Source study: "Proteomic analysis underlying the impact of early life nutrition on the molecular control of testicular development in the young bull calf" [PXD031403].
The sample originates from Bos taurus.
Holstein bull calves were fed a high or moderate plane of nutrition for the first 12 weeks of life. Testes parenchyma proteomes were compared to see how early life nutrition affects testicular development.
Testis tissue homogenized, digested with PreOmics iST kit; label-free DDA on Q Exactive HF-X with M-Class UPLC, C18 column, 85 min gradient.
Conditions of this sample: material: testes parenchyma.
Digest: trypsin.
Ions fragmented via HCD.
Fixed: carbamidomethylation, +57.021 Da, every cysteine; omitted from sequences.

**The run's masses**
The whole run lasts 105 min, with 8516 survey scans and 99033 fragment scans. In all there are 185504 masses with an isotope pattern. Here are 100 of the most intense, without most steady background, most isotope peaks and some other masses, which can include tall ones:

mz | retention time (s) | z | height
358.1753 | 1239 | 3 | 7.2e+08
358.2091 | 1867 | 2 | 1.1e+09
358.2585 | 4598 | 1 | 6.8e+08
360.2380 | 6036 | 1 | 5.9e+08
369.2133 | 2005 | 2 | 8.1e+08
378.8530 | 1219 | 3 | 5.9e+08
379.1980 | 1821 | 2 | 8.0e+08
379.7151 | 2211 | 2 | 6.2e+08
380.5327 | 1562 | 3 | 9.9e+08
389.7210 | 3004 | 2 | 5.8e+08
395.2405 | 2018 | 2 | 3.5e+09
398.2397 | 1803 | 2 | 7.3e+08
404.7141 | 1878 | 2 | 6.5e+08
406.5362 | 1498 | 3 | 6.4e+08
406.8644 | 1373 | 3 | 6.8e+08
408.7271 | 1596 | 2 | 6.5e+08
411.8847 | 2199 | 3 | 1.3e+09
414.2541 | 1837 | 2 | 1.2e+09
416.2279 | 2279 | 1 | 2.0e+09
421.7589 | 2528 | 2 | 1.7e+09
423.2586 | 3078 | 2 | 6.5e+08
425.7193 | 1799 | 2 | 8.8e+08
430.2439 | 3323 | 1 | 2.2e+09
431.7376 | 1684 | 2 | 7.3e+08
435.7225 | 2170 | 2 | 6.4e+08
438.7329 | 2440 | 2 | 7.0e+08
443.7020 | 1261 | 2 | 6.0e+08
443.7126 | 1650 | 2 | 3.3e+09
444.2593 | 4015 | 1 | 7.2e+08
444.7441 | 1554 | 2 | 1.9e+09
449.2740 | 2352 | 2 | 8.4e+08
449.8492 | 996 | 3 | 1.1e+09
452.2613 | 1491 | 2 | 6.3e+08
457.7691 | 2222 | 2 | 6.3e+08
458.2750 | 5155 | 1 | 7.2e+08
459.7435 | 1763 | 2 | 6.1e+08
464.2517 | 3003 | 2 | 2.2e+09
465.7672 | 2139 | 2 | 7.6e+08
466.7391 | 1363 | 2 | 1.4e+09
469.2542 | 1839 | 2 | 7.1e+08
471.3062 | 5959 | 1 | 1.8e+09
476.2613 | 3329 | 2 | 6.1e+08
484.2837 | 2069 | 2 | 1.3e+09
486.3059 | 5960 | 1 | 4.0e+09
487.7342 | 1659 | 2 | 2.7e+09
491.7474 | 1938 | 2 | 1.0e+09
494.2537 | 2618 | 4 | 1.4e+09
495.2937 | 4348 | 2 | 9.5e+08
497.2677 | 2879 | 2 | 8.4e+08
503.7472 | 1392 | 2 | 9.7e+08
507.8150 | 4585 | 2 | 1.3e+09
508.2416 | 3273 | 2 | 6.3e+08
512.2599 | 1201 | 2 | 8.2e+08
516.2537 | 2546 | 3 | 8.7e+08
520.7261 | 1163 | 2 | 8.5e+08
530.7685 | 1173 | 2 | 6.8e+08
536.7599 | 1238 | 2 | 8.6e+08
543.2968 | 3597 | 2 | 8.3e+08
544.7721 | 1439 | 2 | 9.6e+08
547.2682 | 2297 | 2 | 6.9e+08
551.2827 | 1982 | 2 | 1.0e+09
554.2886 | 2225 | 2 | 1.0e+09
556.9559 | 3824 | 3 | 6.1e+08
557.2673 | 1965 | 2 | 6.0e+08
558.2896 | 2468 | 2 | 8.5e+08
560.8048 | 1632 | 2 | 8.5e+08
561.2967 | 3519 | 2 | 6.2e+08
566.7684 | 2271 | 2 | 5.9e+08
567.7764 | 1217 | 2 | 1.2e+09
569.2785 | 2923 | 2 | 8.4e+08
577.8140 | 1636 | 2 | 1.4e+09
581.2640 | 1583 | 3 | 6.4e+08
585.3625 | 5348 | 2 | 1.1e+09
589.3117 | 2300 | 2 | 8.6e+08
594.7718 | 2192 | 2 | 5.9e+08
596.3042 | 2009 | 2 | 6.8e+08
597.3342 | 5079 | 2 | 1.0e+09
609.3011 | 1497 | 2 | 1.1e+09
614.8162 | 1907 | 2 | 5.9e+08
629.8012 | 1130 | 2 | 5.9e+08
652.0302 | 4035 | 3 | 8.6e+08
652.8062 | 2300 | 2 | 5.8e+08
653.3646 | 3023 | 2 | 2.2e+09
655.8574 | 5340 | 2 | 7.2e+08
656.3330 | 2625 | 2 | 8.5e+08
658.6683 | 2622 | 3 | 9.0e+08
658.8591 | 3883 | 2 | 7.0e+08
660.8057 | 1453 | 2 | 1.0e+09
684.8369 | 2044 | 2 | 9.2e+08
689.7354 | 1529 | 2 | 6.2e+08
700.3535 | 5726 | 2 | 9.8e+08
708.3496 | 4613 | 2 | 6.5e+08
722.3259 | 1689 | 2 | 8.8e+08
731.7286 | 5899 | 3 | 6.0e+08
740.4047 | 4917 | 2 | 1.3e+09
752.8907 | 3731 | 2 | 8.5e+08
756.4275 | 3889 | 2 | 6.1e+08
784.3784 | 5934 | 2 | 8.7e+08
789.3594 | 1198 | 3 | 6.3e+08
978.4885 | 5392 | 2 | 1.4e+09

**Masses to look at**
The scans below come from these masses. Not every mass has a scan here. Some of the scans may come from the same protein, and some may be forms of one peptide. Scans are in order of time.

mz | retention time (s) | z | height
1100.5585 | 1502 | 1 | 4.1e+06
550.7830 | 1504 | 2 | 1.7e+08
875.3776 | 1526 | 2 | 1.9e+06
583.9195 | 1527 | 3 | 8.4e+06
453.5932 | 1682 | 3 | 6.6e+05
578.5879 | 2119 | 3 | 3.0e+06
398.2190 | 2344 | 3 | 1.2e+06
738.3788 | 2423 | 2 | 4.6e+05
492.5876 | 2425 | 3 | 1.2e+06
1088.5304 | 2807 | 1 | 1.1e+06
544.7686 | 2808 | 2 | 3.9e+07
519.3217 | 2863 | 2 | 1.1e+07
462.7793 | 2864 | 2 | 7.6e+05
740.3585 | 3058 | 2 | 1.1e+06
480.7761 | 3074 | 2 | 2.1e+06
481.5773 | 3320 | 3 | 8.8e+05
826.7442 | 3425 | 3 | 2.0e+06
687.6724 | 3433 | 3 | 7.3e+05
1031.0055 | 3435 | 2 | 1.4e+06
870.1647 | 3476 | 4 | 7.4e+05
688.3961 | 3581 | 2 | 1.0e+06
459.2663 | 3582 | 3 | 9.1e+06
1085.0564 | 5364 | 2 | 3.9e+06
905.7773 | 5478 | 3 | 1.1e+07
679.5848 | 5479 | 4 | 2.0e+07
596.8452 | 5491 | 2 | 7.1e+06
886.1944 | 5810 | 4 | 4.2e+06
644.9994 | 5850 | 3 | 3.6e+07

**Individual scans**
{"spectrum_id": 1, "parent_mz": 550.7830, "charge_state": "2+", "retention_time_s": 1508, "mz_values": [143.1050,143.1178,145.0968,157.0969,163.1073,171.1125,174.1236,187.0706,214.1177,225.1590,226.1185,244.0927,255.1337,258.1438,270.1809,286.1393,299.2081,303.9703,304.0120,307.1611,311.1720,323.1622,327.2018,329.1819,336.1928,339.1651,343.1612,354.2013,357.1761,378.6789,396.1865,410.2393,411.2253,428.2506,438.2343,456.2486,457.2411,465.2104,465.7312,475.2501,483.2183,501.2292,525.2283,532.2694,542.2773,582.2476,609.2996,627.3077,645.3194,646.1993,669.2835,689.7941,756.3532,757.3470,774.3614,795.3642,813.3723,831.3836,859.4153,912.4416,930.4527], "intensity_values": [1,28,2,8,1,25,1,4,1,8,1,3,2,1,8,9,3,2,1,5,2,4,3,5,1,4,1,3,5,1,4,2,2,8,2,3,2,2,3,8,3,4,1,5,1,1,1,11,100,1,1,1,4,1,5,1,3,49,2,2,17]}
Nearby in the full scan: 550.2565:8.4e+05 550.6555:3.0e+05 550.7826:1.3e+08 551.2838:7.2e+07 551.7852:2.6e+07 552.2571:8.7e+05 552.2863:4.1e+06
Matches:
1. GIAVNEGDTPK	90%
Protein: ALF transcription elongation factor 2 (AFF2, A0AAA9TJY0)
Interpreted peaks: a2 (143.1178), b2 (171.1125), y3-18 (327.2018), internal VNE (343.1612), b5-17 (438.2343), y9^2 (465.7312), b8 (756.3532), y8 (859.4153), y9-18 (912.4416), y9 (930.4527)

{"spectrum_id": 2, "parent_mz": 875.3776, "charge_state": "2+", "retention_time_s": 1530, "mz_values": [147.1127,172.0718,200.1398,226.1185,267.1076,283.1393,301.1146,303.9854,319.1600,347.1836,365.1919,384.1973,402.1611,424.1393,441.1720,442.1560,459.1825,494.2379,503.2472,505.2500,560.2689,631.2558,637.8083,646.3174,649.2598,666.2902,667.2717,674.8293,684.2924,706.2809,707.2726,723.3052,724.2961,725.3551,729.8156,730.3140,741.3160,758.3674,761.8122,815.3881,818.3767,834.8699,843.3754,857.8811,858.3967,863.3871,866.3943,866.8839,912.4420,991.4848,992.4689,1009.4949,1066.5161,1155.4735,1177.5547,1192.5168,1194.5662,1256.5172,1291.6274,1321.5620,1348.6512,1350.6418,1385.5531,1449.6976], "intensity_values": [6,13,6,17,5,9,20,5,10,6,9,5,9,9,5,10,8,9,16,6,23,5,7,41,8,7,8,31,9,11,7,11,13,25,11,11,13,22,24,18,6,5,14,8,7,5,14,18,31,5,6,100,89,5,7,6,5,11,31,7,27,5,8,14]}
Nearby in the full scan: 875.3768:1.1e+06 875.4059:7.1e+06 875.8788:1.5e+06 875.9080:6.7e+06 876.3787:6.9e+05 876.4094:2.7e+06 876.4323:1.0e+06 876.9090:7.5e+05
Matches:
1. NIHETCM[Oxidation]SQTGWNR	90%
Protein: Glucose-6-phosphate 1-dehydrogenase (G6PD, A0AAA9SCJ6)
Interpreted peaks: a2 (200.1398), b3-18 (347.1836), b3 (365.1919), b4 (494.2379), y12-64^2 (729.8156), y12-64^2+i (730.3140), y12^2 (761.8122), precursor-64^2 (843.3754), y9 (1155.4735), y10-64 (1192.5168), y10 (1256.5172), y11-64 (1321.5620), y11 (1385.5531)
Looks chimeric with: NGETGPQGPPGPTGPSGDK [z=2] - y1 (147.1127), b2 (172.0718), b3 (301.1146), y3 (319.1600), b4 (402.1611), b5 (459.1825), y5 (503.2472), y6 (560.2689), b7 (684.2924), b8 (741.3160), y8 (758.3674), y9 (815.3881), y10 (912.4420), y11 (1009.4949), y12 (1066.5161), y14 (1291.6274), y15 (1348.6512), y16 (1449.6976)

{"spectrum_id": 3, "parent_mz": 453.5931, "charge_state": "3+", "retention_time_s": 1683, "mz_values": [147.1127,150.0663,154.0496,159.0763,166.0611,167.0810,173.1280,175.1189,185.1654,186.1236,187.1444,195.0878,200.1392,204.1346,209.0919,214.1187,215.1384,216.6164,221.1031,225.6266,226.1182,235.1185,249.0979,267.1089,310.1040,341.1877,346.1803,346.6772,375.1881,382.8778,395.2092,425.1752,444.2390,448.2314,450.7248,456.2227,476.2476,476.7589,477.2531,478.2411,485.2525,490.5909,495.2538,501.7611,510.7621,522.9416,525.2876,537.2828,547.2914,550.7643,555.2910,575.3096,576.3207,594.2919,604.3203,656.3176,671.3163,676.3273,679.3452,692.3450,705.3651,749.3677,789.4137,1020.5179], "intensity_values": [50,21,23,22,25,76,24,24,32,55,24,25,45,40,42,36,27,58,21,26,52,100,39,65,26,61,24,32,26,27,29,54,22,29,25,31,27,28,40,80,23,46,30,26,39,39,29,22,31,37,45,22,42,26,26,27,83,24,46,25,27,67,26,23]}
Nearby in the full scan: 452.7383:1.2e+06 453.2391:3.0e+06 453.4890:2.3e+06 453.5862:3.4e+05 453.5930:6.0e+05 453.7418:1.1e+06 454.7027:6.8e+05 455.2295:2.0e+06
Matches:
1. VLPPPPADKPAEK	90%
Protein: PDZ domain-containing protein 8 (PDZD8, E1BPC2)
Interpreted peaks: y1 (147.1127), a2 (185.1654), y11^3 (382.8778), y4 (444.2390), y9^2 (476.7589), y10^2 (525.2876)
Looks chimeric with: DKPHVNVGTIGHVDHGK [z=4] - y2 (204.1346), y4 (456.2227), b4 (478.2411), y5 (555.2910), y6 (692.3450), y7 (749.3677), y10 (1020.5179)

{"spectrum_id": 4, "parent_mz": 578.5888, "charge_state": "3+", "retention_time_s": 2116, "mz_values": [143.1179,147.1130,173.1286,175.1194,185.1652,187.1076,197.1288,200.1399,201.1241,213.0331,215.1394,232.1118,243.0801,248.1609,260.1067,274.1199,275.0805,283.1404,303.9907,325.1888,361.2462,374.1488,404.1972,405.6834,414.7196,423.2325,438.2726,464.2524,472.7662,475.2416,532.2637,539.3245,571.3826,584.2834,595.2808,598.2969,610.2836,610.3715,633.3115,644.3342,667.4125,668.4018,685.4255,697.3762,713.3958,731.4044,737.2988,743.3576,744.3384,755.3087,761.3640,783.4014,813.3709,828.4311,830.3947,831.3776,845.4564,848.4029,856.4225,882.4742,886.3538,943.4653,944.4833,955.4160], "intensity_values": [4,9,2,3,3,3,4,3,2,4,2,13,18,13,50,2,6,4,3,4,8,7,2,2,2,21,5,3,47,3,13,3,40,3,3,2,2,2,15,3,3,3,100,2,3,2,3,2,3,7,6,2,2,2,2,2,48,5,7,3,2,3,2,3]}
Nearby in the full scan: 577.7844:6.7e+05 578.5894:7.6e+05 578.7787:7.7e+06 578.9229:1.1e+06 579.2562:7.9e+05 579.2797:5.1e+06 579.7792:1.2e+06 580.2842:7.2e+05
Matches:
1. NIHETCMSQTGWNR	90%
Protein: Glucose-6-phosphate 1-dehydrogenase (G6PD, A0AAA9SCJ6)
Interpreted peaks: y1 (175.1194), a2 (200.1399), y3 (475.2416), y4 (532.2637), b5 (595.2808), y5 (633.3115), b6-18 (737.2988), y6-18 (743.3576), y6-17 (744.3384), b6 (755.3087), y6 (761.3640), y7-18 (830.3947), y7-17 (831.3776), y7 (848.4029), b7 (886.3538)

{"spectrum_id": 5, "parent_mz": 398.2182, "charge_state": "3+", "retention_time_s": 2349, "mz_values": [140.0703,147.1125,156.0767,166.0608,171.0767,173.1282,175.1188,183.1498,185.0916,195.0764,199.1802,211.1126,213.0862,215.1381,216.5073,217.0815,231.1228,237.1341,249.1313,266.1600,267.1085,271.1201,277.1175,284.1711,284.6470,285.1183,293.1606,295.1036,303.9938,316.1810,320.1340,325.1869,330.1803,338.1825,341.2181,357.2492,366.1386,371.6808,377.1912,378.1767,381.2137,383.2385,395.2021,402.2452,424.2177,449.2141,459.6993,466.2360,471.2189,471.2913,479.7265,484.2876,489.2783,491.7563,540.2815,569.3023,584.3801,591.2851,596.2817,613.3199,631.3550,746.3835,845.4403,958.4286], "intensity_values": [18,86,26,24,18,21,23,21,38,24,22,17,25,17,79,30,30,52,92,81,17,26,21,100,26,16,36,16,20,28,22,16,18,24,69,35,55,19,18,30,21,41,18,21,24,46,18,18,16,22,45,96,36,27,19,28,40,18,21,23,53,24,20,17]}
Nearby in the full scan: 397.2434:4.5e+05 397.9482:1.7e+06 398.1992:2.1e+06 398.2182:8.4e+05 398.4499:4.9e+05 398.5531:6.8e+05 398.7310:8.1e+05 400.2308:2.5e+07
Matches:
1. LPHENLSNLR	90%
Protein: SH3 domain binding protein 1 (SH3BP1, E1BH11)
Interpreted peaks: y1 (175.1188), a2 (183.1498), y3 (402.2452), y4 (489.2783), y8^2 (491.7563), y9^2 (540.2815), b5 (591.2851), y7 (845.4403)
Looks chimeric with: KHEAFETDFTVHK [z=4] - y1 (147.1125), b2 (266.1600), y2 (284.1711), y3 (383.2385), b3 (395.2021), y4 (484.2876), y5 (631.3550), y6 (746.3835), b8 (958.4286)

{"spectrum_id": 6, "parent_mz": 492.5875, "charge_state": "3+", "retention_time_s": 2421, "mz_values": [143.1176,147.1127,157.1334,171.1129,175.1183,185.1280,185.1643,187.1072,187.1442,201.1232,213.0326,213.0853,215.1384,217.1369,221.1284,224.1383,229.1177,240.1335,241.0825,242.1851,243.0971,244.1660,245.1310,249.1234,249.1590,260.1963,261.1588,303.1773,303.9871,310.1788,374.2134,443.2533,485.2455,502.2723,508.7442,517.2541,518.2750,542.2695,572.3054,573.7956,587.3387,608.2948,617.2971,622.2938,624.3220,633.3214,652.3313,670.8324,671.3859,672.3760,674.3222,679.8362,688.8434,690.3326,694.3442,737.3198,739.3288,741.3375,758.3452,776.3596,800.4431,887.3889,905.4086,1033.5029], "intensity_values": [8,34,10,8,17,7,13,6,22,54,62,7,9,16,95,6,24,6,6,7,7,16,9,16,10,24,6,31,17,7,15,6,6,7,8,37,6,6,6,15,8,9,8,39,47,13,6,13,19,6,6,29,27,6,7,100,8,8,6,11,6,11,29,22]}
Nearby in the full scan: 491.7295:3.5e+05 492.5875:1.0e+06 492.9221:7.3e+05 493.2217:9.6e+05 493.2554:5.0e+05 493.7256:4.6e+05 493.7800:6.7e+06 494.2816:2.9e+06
Matches:
1. VETLKEEEEELK	99%
Protein: SH3 domain binding protein 1 (SH3BP1, E1BH11)
Interpreted peaks: y1 (147.1127), a2 (201.1232), b2 (229.1177), y2-18 (242.1851), y2 (260.1963), b4 (443.2533), y8-17^2 (508.7442), y8^2 (517.2541), y4 (518.2750), y9^2 (573.7956), y10^2 (624.3220), y11-18^2 (679.8362), y11^2 (688.8434), y6-18 (758.3452), y6 (776.3596), y7-18 (887.3889), y7 (905.4086), y8 (1033.5029)

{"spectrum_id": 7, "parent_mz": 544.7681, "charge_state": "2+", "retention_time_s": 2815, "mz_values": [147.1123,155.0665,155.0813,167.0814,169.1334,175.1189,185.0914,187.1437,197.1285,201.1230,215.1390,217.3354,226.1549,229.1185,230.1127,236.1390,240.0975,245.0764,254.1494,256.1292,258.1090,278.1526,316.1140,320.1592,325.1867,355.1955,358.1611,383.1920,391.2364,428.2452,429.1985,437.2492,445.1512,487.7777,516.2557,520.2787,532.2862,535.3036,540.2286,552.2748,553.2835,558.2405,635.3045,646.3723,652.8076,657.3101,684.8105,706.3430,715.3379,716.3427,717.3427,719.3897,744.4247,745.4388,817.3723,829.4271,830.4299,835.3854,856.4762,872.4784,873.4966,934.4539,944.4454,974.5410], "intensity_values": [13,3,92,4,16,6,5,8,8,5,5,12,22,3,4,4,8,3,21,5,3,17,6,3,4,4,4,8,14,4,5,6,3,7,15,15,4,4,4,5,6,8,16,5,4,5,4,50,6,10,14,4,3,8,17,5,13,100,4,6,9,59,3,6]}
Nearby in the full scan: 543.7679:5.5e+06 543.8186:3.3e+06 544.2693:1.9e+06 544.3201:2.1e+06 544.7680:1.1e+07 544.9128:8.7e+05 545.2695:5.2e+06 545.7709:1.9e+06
Matches:
1. GPVEADELMK	99%
Protein: Glucose-6-phosphate 1-dehydrogenase (G6PD, A0AAA9SCJ6)
Interpreted peaks: y1 (147.1123), b2 (155.0813), internal PV-28 (169.1334), internal PV (197.1285), internal VE-28 (201.1230), a3 (226.1549), internal VE (229.1185), b3-18 (236.1390), internal DE (245.0764), b3 (254.1494), y2 (278.1526), internal EAD (316.1140), a4 (355.1955), internal DEL (358.1611), b4 (383.1920), y3 (391.2364), internal ADEL (429.1985), y9^2 (516.2557), y4 (520.2787), y5 (635.3045), y6 (706.3430), y7-18 (817.3723), y7 (835.3854), y8 (934.4539)

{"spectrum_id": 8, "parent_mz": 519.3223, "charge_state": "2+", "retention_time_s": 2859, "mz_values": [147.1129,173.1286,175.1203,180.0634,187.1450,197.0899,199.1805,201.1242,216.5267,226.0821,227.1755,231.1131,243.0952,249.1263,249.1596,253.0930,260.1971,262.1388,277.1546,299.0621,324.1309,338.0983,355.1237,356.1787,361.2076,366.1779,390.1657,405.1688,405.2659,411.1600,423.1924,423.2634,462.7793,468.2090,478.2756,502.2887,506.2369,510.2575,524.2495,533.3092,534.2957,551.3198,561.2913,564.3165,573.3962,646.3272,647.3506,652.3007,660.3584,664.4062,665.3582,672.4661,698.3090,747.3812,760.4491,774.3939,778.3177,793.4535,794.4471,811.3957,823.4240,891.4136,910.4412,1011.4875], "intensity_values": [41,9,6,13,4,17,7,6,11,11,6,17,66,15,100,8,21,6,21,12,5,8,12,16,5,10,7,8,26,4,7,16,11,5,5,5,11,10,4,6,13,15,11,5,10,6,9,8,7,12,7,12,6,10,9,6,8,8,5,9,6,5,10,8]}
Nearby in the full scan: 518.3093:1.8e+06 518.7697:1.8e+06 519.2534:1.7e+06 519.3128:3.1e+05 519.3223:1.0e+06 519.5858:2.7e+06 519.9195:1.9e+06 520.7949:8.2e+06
Matches:
1. LDHVVTIIK	99%
Protein: type I protein arginine methyltransferase (PRMT1, A0ABZ3NNC5)
Interpreted peaks: y1 (147.1129), a2 (201.1242), y2 (260.1971), b3 (366.1779), y7^2 (405.2659), y8^2 (462.7793), b5 (564.3165), y5 (573.3962), b6-18 (647.3506), b6 (665.3582), y6 (672.4661)

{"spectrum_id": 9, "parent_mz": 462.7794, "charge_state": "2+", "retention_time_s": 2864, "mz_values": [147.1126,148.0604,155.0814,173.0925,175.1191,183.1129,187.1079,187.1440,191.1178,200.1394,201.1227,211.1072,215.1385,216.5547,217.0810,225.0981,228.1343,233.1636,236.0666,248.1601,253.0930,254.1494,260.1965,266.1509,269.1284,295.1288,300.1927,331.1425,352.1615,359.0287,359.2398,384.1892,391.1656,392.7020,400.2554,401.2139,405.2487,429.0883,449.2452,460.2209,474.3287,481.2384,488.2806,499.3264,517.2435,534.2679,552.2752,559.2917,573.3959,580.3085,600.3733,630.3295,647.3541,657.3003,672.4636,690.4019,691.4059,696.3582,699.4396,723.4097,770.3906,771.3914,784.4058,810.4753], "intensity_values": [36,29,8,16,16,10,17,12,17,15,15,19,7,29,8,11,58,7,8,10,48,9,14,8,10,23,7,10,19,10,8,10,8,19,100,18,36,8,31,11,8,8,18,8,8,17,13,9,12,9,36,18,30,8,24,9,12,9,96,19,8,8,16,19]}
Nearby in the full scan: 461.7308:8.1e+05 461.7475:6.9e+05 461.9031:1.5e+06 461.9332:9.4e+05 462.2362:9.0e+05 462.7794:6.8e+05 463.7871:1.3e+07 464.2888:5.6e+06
Compared with scan 8, the neutral mass is about 113.09 Da lighter. The two peak together, so the shorter may have broken off the longer in the ion source. The peaks in common include that scan's y1, y2, y5 and y6. Shifted by that mass: scan 8's b3 to 253.0930 (b2 here), b6 to 552.2752 (b5 here).
Matches:
1. DHVVTIIK	99%
Protein: type I protein arginine methyltransferase (PRMT1, A0ABZ3NNC5)
Interpreted peaks: y1 (147.1126), a2 (225.0981), b2 (253.0930), y2 (260.1965), b3 (352.1615), y4 (474.3287), b5-18 (534.2679), b5 (552.2752), y5 (573.3959), b6-18 (647.3541), y6 (672.4636)

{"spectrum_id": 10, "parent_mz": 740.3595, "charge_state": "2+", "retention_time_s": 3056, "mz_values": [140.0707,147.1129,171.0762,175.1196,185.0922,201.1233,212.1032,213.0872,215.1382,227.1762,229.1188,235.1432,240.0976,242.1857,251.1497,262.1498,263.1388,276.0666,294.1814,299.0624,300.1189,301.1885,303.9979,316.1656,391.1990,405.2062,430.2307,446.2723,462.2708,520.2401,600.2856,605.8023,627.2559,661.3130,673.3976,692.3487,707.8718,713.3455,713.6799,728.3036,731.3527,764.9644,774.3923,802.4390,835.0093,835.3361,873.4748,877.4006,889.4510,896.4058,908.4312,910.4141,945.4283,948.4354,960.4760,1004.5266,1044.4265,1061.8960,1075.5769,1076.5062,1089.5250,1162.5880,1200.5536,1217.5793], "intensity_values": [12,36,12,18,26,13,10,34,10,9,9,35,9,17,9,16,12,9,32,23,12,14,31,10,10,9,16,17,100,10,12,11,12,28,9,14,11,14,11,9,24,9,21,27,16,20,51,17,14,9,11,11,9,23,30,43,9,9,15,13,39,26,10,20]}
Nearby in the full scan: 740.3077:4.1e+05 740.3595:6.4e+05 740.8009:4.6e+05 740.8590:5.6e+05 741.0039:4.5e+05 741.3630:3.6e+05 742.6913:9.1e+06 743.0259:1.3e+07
Matches:
1. STESAMAEQVALSR	99%
Protein: a variant or close relative of Glucose-6-phosphate 1-dehydrogenase (G6PD, A0AAA9SCJ6)
Interpreted peaks: b2-18 (171.0762), y1 (175.1196), y2 (262.1498), b3-18 (300.1189), y4 (446.2723), y6 (673.3976), precursor-18^2 (731.3527), y7 (802.4390), y8 (873.4748), y9 (1004.5266), y10 (1075.5769), y11 (1162.5880), b12-18 (1200.5536)

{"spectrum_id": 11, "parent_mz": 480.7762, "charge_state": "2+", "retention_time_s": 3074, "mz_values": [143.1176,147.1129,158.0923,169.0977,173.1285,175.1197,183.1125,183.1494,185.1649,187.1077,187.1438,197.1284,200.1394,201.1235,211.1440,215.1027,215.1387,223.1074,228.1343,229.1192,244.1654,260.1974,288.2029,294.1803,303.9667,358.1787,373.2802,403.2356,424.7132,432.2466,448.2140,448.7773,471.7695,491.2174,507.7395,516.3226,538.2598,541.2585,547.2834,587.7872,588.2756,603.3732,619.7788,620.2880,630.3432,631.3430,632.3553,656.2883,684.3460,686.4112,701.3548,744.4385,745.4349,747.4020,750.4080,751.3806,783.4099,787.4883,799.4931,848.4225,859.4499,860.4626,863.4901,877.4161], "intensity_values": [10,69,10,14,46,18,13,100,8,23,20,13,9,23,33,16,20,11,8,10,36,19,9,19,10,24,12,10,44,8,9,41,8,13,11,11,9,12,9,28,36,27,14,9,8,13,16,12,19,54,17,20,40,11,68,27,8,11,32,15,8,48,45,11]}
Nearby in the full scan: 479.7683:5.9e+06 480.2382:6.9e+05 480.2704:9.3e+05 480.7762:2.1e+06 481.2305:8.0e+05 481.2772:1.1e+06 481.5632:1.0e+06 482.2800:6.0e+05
Matches:
1. PLM[Oxidation]TELLK	99%
Protein: Transportin-1 (TNPO1, Q3SYU7)
Interpreted peaks: y1 (147.1129), a2 (183.1494), b2 (211.1440), y2 (260.1974), b3-64 (294.1803), b3 (358.1787), y3 (373.2802), y7^2 (432.2466), precursor-64^2 (448.7773), precursor-18^2 (471.7695), internal LM[Oxidation]TE (491.2174), b5 (588.2756), y5 (603.3732), y6-64 (686.4112), b6 (701.3548), y6 (750.4080), y7-64 (799.4931), y7 (863.4901)

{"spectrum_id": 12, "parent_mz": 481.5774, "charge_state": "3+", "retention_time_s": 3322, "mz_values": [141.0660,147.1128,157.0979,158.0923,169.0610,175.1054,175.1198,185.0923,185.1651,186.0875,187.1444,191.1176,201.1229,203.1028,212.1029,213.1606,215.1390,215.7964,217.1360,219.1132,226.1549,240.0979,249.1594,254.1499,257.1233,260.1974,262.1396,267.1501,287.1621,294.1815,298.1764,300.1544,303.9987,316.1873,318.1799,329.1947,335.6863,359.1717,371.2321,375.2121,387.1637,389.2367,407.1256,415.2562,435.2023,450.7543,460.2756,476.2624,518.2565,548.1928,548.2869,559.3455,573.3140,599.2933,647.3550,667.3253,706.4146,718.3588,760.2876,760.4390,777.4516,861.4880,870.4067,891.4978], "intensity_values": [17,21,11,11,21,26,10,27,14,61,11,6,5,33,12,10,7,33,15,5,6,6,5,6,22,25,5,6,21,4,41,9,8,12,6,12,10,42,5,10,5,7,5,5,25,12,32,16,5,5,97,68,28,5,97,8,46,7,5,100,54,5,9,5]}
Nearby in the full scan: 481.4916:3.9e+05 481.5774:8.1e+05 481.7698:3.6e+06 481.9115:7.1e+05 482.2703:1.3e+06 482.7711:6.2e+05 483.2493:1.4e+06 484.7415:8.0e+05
Matches:
1. IFHGSGVGDPFGPR	90%
Protein: SPRY domain containing 3 (SPRYD3, A0A3Q1M5N5)
Interpreted peaks: y1-17 (158.0923), y1 (175.1198), y5^2 (287.1621), b6^2 (300.1544), y3 (329.1947), y4 (476.2624), y5 (573.3140), b6 (599.2933), b9 (870.4067)
Looks chimeric with: ANAFVAELK [z=2] - y1 (147.1128), b2 (186.0875), b3 (257.1233), y2 (260.1974), y4 (460.2756), y5 (559.3455), y6 (706.4146), y7 (777.4516), y8 (891.4978)

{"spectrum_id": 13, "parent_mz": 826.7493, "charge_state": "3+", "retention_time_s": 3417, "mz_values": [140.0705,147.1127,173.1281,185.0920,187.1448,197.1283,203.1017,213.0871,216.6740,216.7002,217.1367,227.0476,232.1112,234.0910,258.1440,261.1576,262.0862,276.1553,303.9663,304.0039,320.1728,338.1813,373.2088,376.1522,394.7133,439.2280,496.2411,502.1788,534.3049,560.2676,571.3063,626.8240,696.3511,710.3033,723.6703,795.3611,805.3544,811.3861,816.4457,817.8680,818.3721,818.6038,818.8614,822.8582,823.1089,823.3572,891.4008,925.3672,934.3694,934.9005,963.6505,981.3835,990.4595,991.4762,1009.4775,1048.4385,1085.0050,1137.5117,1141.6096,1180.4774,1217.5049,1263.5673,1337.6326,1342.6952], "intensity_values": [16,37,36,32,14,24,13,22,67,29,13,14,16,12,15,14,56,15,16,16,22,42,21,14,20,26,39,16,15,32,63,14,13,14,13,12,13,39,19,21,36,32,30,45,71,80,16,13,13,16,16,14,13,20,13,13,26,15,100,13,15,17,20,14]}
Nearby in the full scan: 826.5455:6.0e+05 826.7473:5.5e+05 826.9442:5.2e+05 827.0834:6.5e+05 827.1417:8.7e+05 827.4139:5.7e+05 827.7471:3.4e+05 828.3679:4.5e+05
Matches:
1. VPLPSSDDPTQAEPDISVEKPEK	90%
Protein: PDZ domain-containing protein 8 (PDZD8, E1BPC2)
Interpreted peaks: y1 (147.1127), b2 (197.1283), y2-18 (258.1440), y2 (276.1553), y3 (373.2088), internal PSSDD (502.1788), y10^2 (571.3063), y11-18^2 (626.8240), b7 (696.3511), b8 (811.3861), y7 (816.4457), b10-18 (991.4762), b10 (1009.4775), y20^2 (1085.0050), y10 (1141.6096), b13 (1337.6326)

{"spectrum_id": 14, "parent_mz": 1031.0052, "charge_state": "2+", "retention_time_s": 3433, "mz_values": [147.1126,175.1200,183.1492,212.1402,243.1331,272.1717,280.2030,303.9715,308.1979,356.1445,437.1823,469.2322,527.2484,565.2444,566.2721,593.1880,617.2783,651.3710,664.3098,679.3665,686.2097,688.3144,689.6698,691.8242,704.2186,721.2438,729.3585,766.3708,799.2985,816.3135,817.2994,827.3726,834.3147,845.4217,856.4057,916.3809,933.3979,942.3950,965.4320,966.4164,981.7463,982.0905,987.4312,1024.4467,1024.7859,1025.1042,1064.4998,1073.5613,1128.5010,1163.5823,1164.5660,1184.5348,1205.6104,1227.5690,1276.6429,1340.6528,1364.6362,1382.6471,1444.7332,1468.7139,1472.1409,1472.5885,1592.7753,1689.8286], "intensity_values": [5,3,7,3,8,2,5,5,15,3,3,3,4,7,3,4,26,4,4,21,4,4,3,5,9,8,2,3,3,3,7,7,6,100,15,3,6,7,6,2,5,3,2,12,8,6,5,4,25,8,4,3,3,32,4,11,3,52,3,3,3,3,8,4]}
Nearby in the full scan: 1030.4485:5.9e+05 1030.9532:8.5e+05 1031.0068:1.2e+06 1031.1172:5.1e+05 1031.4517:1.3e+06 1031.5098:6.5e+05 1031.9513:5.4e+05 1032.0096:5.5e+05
Matches:
1. IEEPPIPTAEQPAAPEEDK	99%
Protein: (E3-independent) E2 ubiquitin-conjugating enzyme (UBE2O, F1N3I3)
Interpreted peaks: y1 (147.1126), b2 (243.1331), internal PPI (308.1979), internal EEP (356.1445), b4 (469.2322), internal PTAEQ (527.2484), y5 (617.2783), a6 (651.3710), b6 (679.3665), y6 (688.3144), y13^2 (691.8242), y16^2 (845.4217), y8 (856.4057), y11 (1184.5348), b11 (1205.6104), y13-18 (1364.6362), y13 (1382.6471), b14 (1444.7332), y15 (1592.7753), y16 (1689.8286)
Looks chimeric with: TDM[Oxidation]DNQIVVSDYVQM[Oxidation]DR [z=2] - y1 (175.1200), y3 (437.1823), b5 (593.1880), y5 (664.3098), b6 (721.2438), y6 (827.3726), b8 (933.3979), y7 (942.3950), y9 (1128.5010), y10 (1227.5690), y11 (1340.6528), y12 (1468.7139)

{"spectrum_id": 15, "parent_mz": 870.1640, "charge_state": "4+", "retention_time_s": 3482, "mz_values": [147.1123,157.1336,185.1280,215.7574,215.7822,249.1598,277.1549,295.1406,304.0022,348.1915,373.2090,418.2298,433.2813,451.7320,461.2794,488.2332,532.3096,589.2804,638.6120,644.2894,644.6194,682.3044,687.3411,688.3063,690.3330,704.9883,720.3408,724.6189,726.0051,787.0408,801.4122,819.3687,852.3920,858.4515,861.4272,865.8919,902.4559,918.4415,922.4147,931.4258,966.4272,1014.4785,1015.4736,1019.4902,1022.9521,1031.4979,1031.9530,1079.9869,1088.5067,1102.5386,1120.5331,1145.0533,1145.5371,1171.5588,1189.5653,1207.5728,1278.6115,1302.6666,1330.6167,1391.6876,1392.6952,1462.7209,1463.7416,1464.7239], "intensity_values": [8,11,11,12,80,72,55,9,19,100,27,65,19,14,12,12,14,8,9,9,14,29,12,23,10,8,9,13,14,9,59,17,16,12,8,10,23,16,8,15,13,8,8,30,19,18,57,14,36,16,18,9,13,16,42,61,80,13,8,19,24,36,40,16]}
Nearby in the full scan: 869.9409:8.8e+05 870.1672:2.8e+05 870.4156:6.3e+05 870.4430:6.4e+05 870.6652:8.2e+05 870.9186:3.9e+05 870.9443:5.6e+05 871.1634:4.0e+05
Matches:
1. EQFM[Oxidation]ENHHPVHSATSISNIISAETPNTAPSSK	90%
Protein: RWD domain containing 4 (RWDD4, Q08DZ6)
Interpreted peaks: y1 (147.1123), y4 (418.2298), y9^2 (451.7320), y7-17 (687.3411), b18^3 (688.3063), b19^3 (726.0051), y8 (801.4122), precursor-17^4 (865.8919), y9 (902.4559), b16-18^2 (922.4147), b16^2 (931.4258), b17-17^2 (966.4272), y10-17 (1014.4785), y10-17+i (1015.4736), b18-18^2 (1022.9521), y10 (1031.4979), b18^2 (1031.9530), b19-17^2 (1079.9869), b19^2 (1088.5067), y11 (1102.5386), b20^2 (1145.0533), y12-18 (1171.5588), y12 (1189.5653), y13 (1302.6666), b24-17^2 (1330.6167), y28^2 (1463.7416)
Looks chimeric with: YIAIASTTVETTDPEK [z=2] - b2 (277.1549), b3 (348.1915), y3 (373.2090), b4 (461.2794), y4 (488.2332), b5 (532.3096), y5 (589.2804), y6 (690.3330), y7 (819.3687), y8 (918.4415), y9 (1019.4902), y10 (1120.5331), y11 (1207.5728), y12 (1278.6115), y13 (1391.6876), y14 (1462.7209)

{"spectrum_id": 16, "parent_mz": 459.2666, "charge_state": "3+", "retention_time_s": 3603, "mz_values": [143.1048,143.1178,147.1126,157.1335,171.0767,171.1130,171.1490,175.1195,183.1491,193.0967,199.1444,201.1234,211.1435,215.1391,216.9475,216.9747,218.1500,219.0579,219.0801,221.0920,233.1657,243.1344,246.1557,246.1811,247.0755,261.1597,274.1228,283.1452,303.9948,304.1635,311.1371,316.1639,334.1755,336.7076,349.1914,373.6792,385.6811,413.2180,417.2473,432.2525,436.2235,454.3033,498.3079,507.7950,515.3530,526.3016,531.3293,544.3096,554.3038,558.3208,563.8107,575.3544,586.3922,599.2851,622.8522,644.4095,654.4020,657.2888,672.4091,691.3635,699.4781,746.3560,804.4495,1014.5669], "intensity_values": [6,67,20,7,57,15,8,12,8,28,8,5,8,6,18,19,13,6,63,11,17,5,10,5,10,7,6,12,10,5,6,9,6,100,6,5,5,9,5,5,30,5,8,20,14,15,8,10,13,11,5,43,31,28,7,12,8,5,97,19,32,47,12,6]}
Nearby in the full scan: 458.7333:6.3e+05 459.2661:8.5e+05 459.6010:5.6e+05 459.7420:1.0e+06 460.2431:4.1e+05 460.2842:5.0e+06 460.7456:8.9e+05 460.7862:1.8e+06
Matches:
1. IFTPLLHHIER	90%
Protein: Glucose-6-phosphate 1-dehydrogenase (G6PD, A0AAA9SCJ6)
Interpreted peaks: y1 (175.1195), a2 (233.1657), b2 (261.1597), y2 (304.1635), y3 (417.2473), y8^2 (507.7950), y4 (554.3038), y9^2 (558.3208), y10-18^2 (622.8522), y5 (691.3635), y6 (804.4495)
Looks chimeric with: GLFYSMAK [z=2] - y1 (147.1126), b2 (171.1130), y2 (218.1500), y3 (349.1914), y4 (436.2235), y5 (599.2851), y6 (746.3560)

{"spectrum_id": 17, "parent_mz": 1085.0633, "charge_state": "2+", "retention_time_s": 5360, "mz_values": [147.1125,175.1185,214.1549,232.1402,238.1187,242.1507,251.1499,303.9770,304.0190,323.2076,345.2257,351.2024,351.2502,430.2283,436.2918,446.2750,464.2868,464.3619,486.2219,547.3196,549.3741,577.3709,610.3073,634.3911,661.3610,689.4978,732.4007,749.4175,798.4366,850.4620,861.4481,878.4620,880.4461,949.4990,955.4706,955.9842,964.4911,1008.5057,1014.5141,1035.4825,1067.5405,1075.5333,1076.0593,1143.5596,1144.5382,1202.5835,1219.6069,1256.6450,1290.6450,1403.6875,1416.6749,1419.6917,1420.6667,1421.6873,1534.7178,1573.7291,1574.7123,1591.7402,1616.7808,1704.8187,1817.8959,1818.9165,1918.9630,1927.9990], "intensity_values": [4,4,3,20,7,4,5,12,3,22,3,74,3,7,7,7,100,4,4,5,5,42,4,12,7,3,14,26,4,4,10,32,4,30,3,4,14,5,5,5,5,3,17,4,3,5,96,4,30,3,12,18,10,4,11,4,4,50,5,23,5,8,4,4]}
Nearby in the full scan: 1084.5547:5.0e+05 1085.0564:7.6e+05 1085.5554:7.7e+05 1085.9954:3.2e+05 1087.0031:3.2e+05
Matches:
1. QLPLTSICLETDSPALGPEK	90%
Protein: Putative deoxyribonuclease TATDN3 (TATDN3, A1A4M4)
Interpreted peaks: y1 (147.1125), a2 (214.1549), b2 (242.1507), y4 (430.2283), y8 (798.4366), y18-18^2 (955.4706), y18-17^2 (955.9842), y18^2 (964.4911), y10 (1014.5141), precursor-18^2 (1076.0593), y11 (1143.5596), b11 (1256.6450), y13 (1416.6749), y15 (1616.7808), y18 (1927.9990)

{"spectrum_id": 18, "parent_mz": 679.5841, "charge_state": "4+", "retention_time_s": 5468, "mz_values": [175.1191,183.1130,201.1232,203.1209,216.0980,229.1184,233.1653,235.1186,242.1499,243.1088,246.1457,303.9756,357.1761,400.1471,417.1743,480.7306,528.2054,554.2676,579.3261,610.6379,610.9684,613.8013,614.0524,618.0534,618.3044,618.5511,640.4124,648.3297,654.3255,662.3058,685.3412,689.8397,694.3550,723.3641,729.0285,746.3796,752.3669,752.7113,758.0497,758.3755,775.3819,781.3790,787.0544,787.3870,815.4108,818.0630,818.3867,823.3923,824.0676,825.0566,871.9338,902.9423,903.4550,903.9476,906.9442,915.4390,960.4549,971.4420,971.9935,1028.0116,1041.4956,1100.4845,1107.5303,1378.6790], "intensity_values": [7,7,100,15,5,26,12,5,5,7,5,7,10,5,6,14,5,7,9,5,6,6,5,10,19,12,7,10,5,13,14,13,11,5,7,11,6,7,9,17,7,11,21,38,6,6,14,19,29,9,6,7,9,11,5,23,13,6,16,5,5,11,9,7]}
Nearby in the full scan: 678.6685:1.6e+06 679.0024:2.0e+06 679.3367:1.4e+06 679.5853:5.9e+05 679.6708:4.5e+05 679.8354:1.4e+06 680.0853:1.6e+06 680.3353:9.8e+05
Matches:
1. DLQSSNQLSNHIASLFHEDQIYR	99%
Protein: Glucose-6-phosphate 1-dehydrogenase (G6PD, A0AAA9SCJ6)
Interpreted peaks: y1 (175.1191), a2 (201.1232), internal QS (216.0980), b2 (229.1184), internal LQ (242.1499), internal NQ (243.1088), b3 (357.1761), internal QSSN (417.1743), y7^2 (480.7306), y8^2 (554.2676), y4 (579.3261), y15^3 (610.6379), y15^3+i (610.9684), y16^3 (648.3297), y10^2 (654.3255), y11^2 (689.8397), y5 (694.3550), y18^3 (729.0285), y12^2 (746.3796), y19^3 (758.0497), y20^3 (787.0544), y20^3+i (787.3870), y6 (823.3923), y14^2 (871.9338), y15-17^2 (906.9442), y15^2 (915.4390), y7 (960.4549), y16^2 (971.9935), y8 (1107.5303), y11 (1378.6790)

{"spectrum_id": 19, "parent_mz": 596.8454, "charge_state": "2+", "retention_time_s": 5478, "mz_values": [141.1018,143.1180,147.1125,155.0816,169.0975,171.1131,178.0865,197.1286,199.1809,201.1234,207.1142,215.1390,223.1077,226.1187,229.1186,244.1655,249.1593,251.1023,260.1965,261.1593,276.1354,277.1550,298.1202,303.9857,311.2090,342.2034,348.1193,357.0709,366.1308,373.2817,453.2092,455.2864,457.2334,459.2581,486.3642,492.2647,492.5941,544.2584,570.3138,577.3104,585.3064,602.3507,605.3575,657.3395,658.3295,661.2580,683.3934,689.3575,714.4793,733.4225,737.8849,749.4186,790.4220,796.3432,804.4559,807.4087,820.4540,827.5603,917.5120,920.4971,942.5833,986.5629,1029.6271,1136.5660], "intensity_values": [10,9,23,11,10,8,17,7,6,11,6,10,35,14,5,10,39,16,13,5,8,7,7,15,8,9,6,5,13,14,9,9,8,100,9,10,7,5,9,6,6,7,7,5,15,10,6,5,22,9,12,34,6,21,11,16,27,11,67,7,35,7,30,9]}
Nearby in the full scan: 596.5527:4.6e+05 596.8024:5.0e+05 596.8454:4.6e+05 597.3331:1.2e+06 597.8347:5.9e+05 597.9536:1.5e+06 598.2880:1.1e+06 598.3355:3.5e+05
Matches:
1. YSDIDIILLK	99%
Protein: Transportin-1 (TNPO1, Q3SYU7)
Interpreted peaks: y1 (147.1125), a2 (223.1077), b2 (251.1023), y2 (260.1965), internal IDI (342.2034), b3-18 (348.1193), b3 (366.1308), y3 (373.2817), internal IDII (455.2864), y4 (486.3642), y6 (714.4793), y7 (827.5603), y8 (942.5833), y9 (1029.6271)
Looks chimeric with: YLPAFENVLK [z=2] - b2 (277.1550), y5 (602.3507), y6 (749.4186), y7 (820.4540), y8 (917.5120)

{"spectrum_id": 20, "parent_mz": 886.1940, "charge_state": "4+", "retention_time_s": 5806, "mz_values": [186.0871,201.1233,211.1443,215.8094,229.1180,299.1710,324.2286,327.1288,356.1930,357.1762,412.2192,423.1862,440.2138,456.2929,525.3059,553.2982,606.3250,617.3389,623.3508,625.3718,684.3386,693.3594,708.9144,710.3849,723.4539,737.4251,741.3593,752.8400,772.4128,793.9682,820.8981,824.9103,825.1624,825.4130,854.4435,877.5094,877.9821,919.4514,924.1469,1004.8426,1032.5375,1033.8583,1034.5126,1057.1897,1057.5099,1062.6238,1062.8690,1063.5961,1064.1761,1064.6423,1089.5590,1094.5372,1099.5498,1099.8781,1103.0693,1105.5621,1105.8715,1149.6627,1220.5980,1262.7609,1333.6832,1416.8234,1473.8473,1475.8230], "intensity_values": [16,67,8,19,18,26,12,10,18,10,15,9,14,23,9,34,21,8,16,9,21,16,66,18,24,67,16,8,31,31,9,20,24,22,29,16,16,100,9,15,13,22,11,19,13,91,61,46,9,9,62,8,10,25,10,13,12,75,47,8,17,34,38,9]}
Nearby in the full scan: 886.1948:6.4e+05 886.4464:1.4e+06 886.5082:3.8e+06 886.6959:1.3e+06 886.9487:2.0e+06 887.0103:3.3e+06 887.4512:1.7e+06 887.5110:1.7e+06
Matches:
1. DLQSSNQLSNHIASLFHEDQIYRIDHYLGK	60%
Protein: Glucose-6-phosphate 1-dehydrogenase (G6PD, A0AAA9SCJ6), if the peptide is right
Interpreted peaks: a2 (201.1233), b2 (229.1180), b3 (357.1762), y5 (617.3389), y13^2 (825.4130), y18-17^2 (1094.5372)
Looks chimeric with: NALGPGLSPELGPLPALR [z=2] - b2 (186.0871), b3 (299.1710), b4 (356.1930), y4 (456.2929), b7 (623.3508), b8 (710.3849), y7 (723.4539), y10 (1062.6238), y11 (1149.6627), y14 (1416.8234), y15 (1473.8473)

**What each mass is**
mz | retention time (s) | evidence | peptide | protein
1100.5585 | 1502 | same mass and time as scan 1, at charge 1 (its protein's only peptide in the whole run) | GIAVNEGDTPK | AFF2 (rests on one peptide)
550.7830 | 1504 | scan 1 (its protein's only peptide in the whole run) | GIAVNEGDTPK | AFF2 (rests on one peptide)
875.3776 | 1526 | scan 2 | NIHETCM[Oxidation]SQTGWNR | G6PD
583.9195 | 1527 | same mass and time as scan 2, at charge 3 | NIHETCM[Oxidation]SQTGWNR | G6PD
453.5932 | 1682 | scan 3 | VLPPPPADKPAEK | PDZD8
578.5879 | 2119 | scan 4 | NIHETCMSQTGWNR | G6PD
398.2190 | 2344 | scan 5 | LPHENLSNLR | SH3BP1
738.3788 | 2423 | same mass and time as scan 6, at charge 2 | VETLKEEEEELK | SH3BP1
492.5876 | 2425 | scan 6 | VETLKEEEEELK | SH3BP1
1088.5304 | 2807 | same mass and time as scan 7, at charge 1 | GPVEADELMK | G6PD
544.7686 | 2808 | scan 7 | GPVEADELMK | G6PD
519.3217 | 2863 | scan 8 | LDHVVTIIK | PRMT1
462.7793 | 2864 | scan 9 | DHVVTIIK | PRMT1
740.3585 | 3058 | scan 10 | STESAMAEQVALSR | a variant or close relative of G6PD
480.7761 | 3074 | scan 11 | PLM[Oxidation]TELLK | TNPO1
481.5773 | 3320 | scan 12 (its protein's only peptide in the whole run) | IFHGSGVGDPFGPR | SPRYD3 (rests on one peptide)
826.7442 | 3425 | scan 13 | VPLPSSDDPTQAEPDISVEKPEK | PDZD8
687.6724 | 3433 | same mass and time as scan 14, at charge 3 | IEEPPIPTAEQPAAPEEDK | UBE2O
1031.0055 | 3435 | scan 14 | IEEPPIPTAEQPAAPEEDK | UBE2O
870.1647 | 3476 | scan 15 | EQFM[Oxidation]ENHHPVHSATSISNIISAETPNTAPSSK | RWDD4
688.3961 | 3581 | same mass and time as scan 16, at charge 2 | IFTPLLHHIER | G6PD
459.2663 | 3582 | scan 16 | IFTPLLHHIER | G6PD
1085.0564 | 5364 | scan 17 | QLPLTSICLETDSPALGPEK | TATDN3
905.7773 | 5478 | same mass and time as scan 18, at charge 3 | DLQSSNQLSNHIASLFHEDQIYR | G6PD
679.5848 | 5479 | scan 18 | DLQSSNQLSNHIASLFHEDQIYR | G6PD
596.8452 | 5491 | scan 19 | YSDIDIILLK | TNPO1
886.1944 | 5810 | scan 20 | DLQSSNQLSNHIASLFHEDQIYRIDHYLGK (uncertain) | G6PD, if the peptide is right
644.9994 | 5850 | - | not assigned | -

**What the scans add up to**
- Scans 2, 4, 7, 10, 16 and 18: 5 peptides of Glucose-6-phosphate 1-dehydrogenase (G6PD, A0AAA9SCJ6) or of its close relatives. Scan 20 may belong here too.
- Scans 3 and 13: 2 peptides of PDZ domain-containing protein 8 (PDZD8, E1BPC2). These scans cover residues 600-635 of its 1154 residues.
- Scans 5 and 6: 2 peptides of SH3 domain binding protein 1 (SH3BP1, E1BH11). These scans cover residues 186-197 and 389-398 of its 693 residues.
- Scans 8 and 9: 2 peptides of type I protein arginine methyltransferase (PRMT1, A0ABZ3NNC5). These scans cover residues 135-143 of its 371 residues.
- Scans 11 and 19: 2 peptides of Transportin-1 (TNPO1, Q3SYU7). These scans cover residues 318-327 and 488-495 of its 898 residues.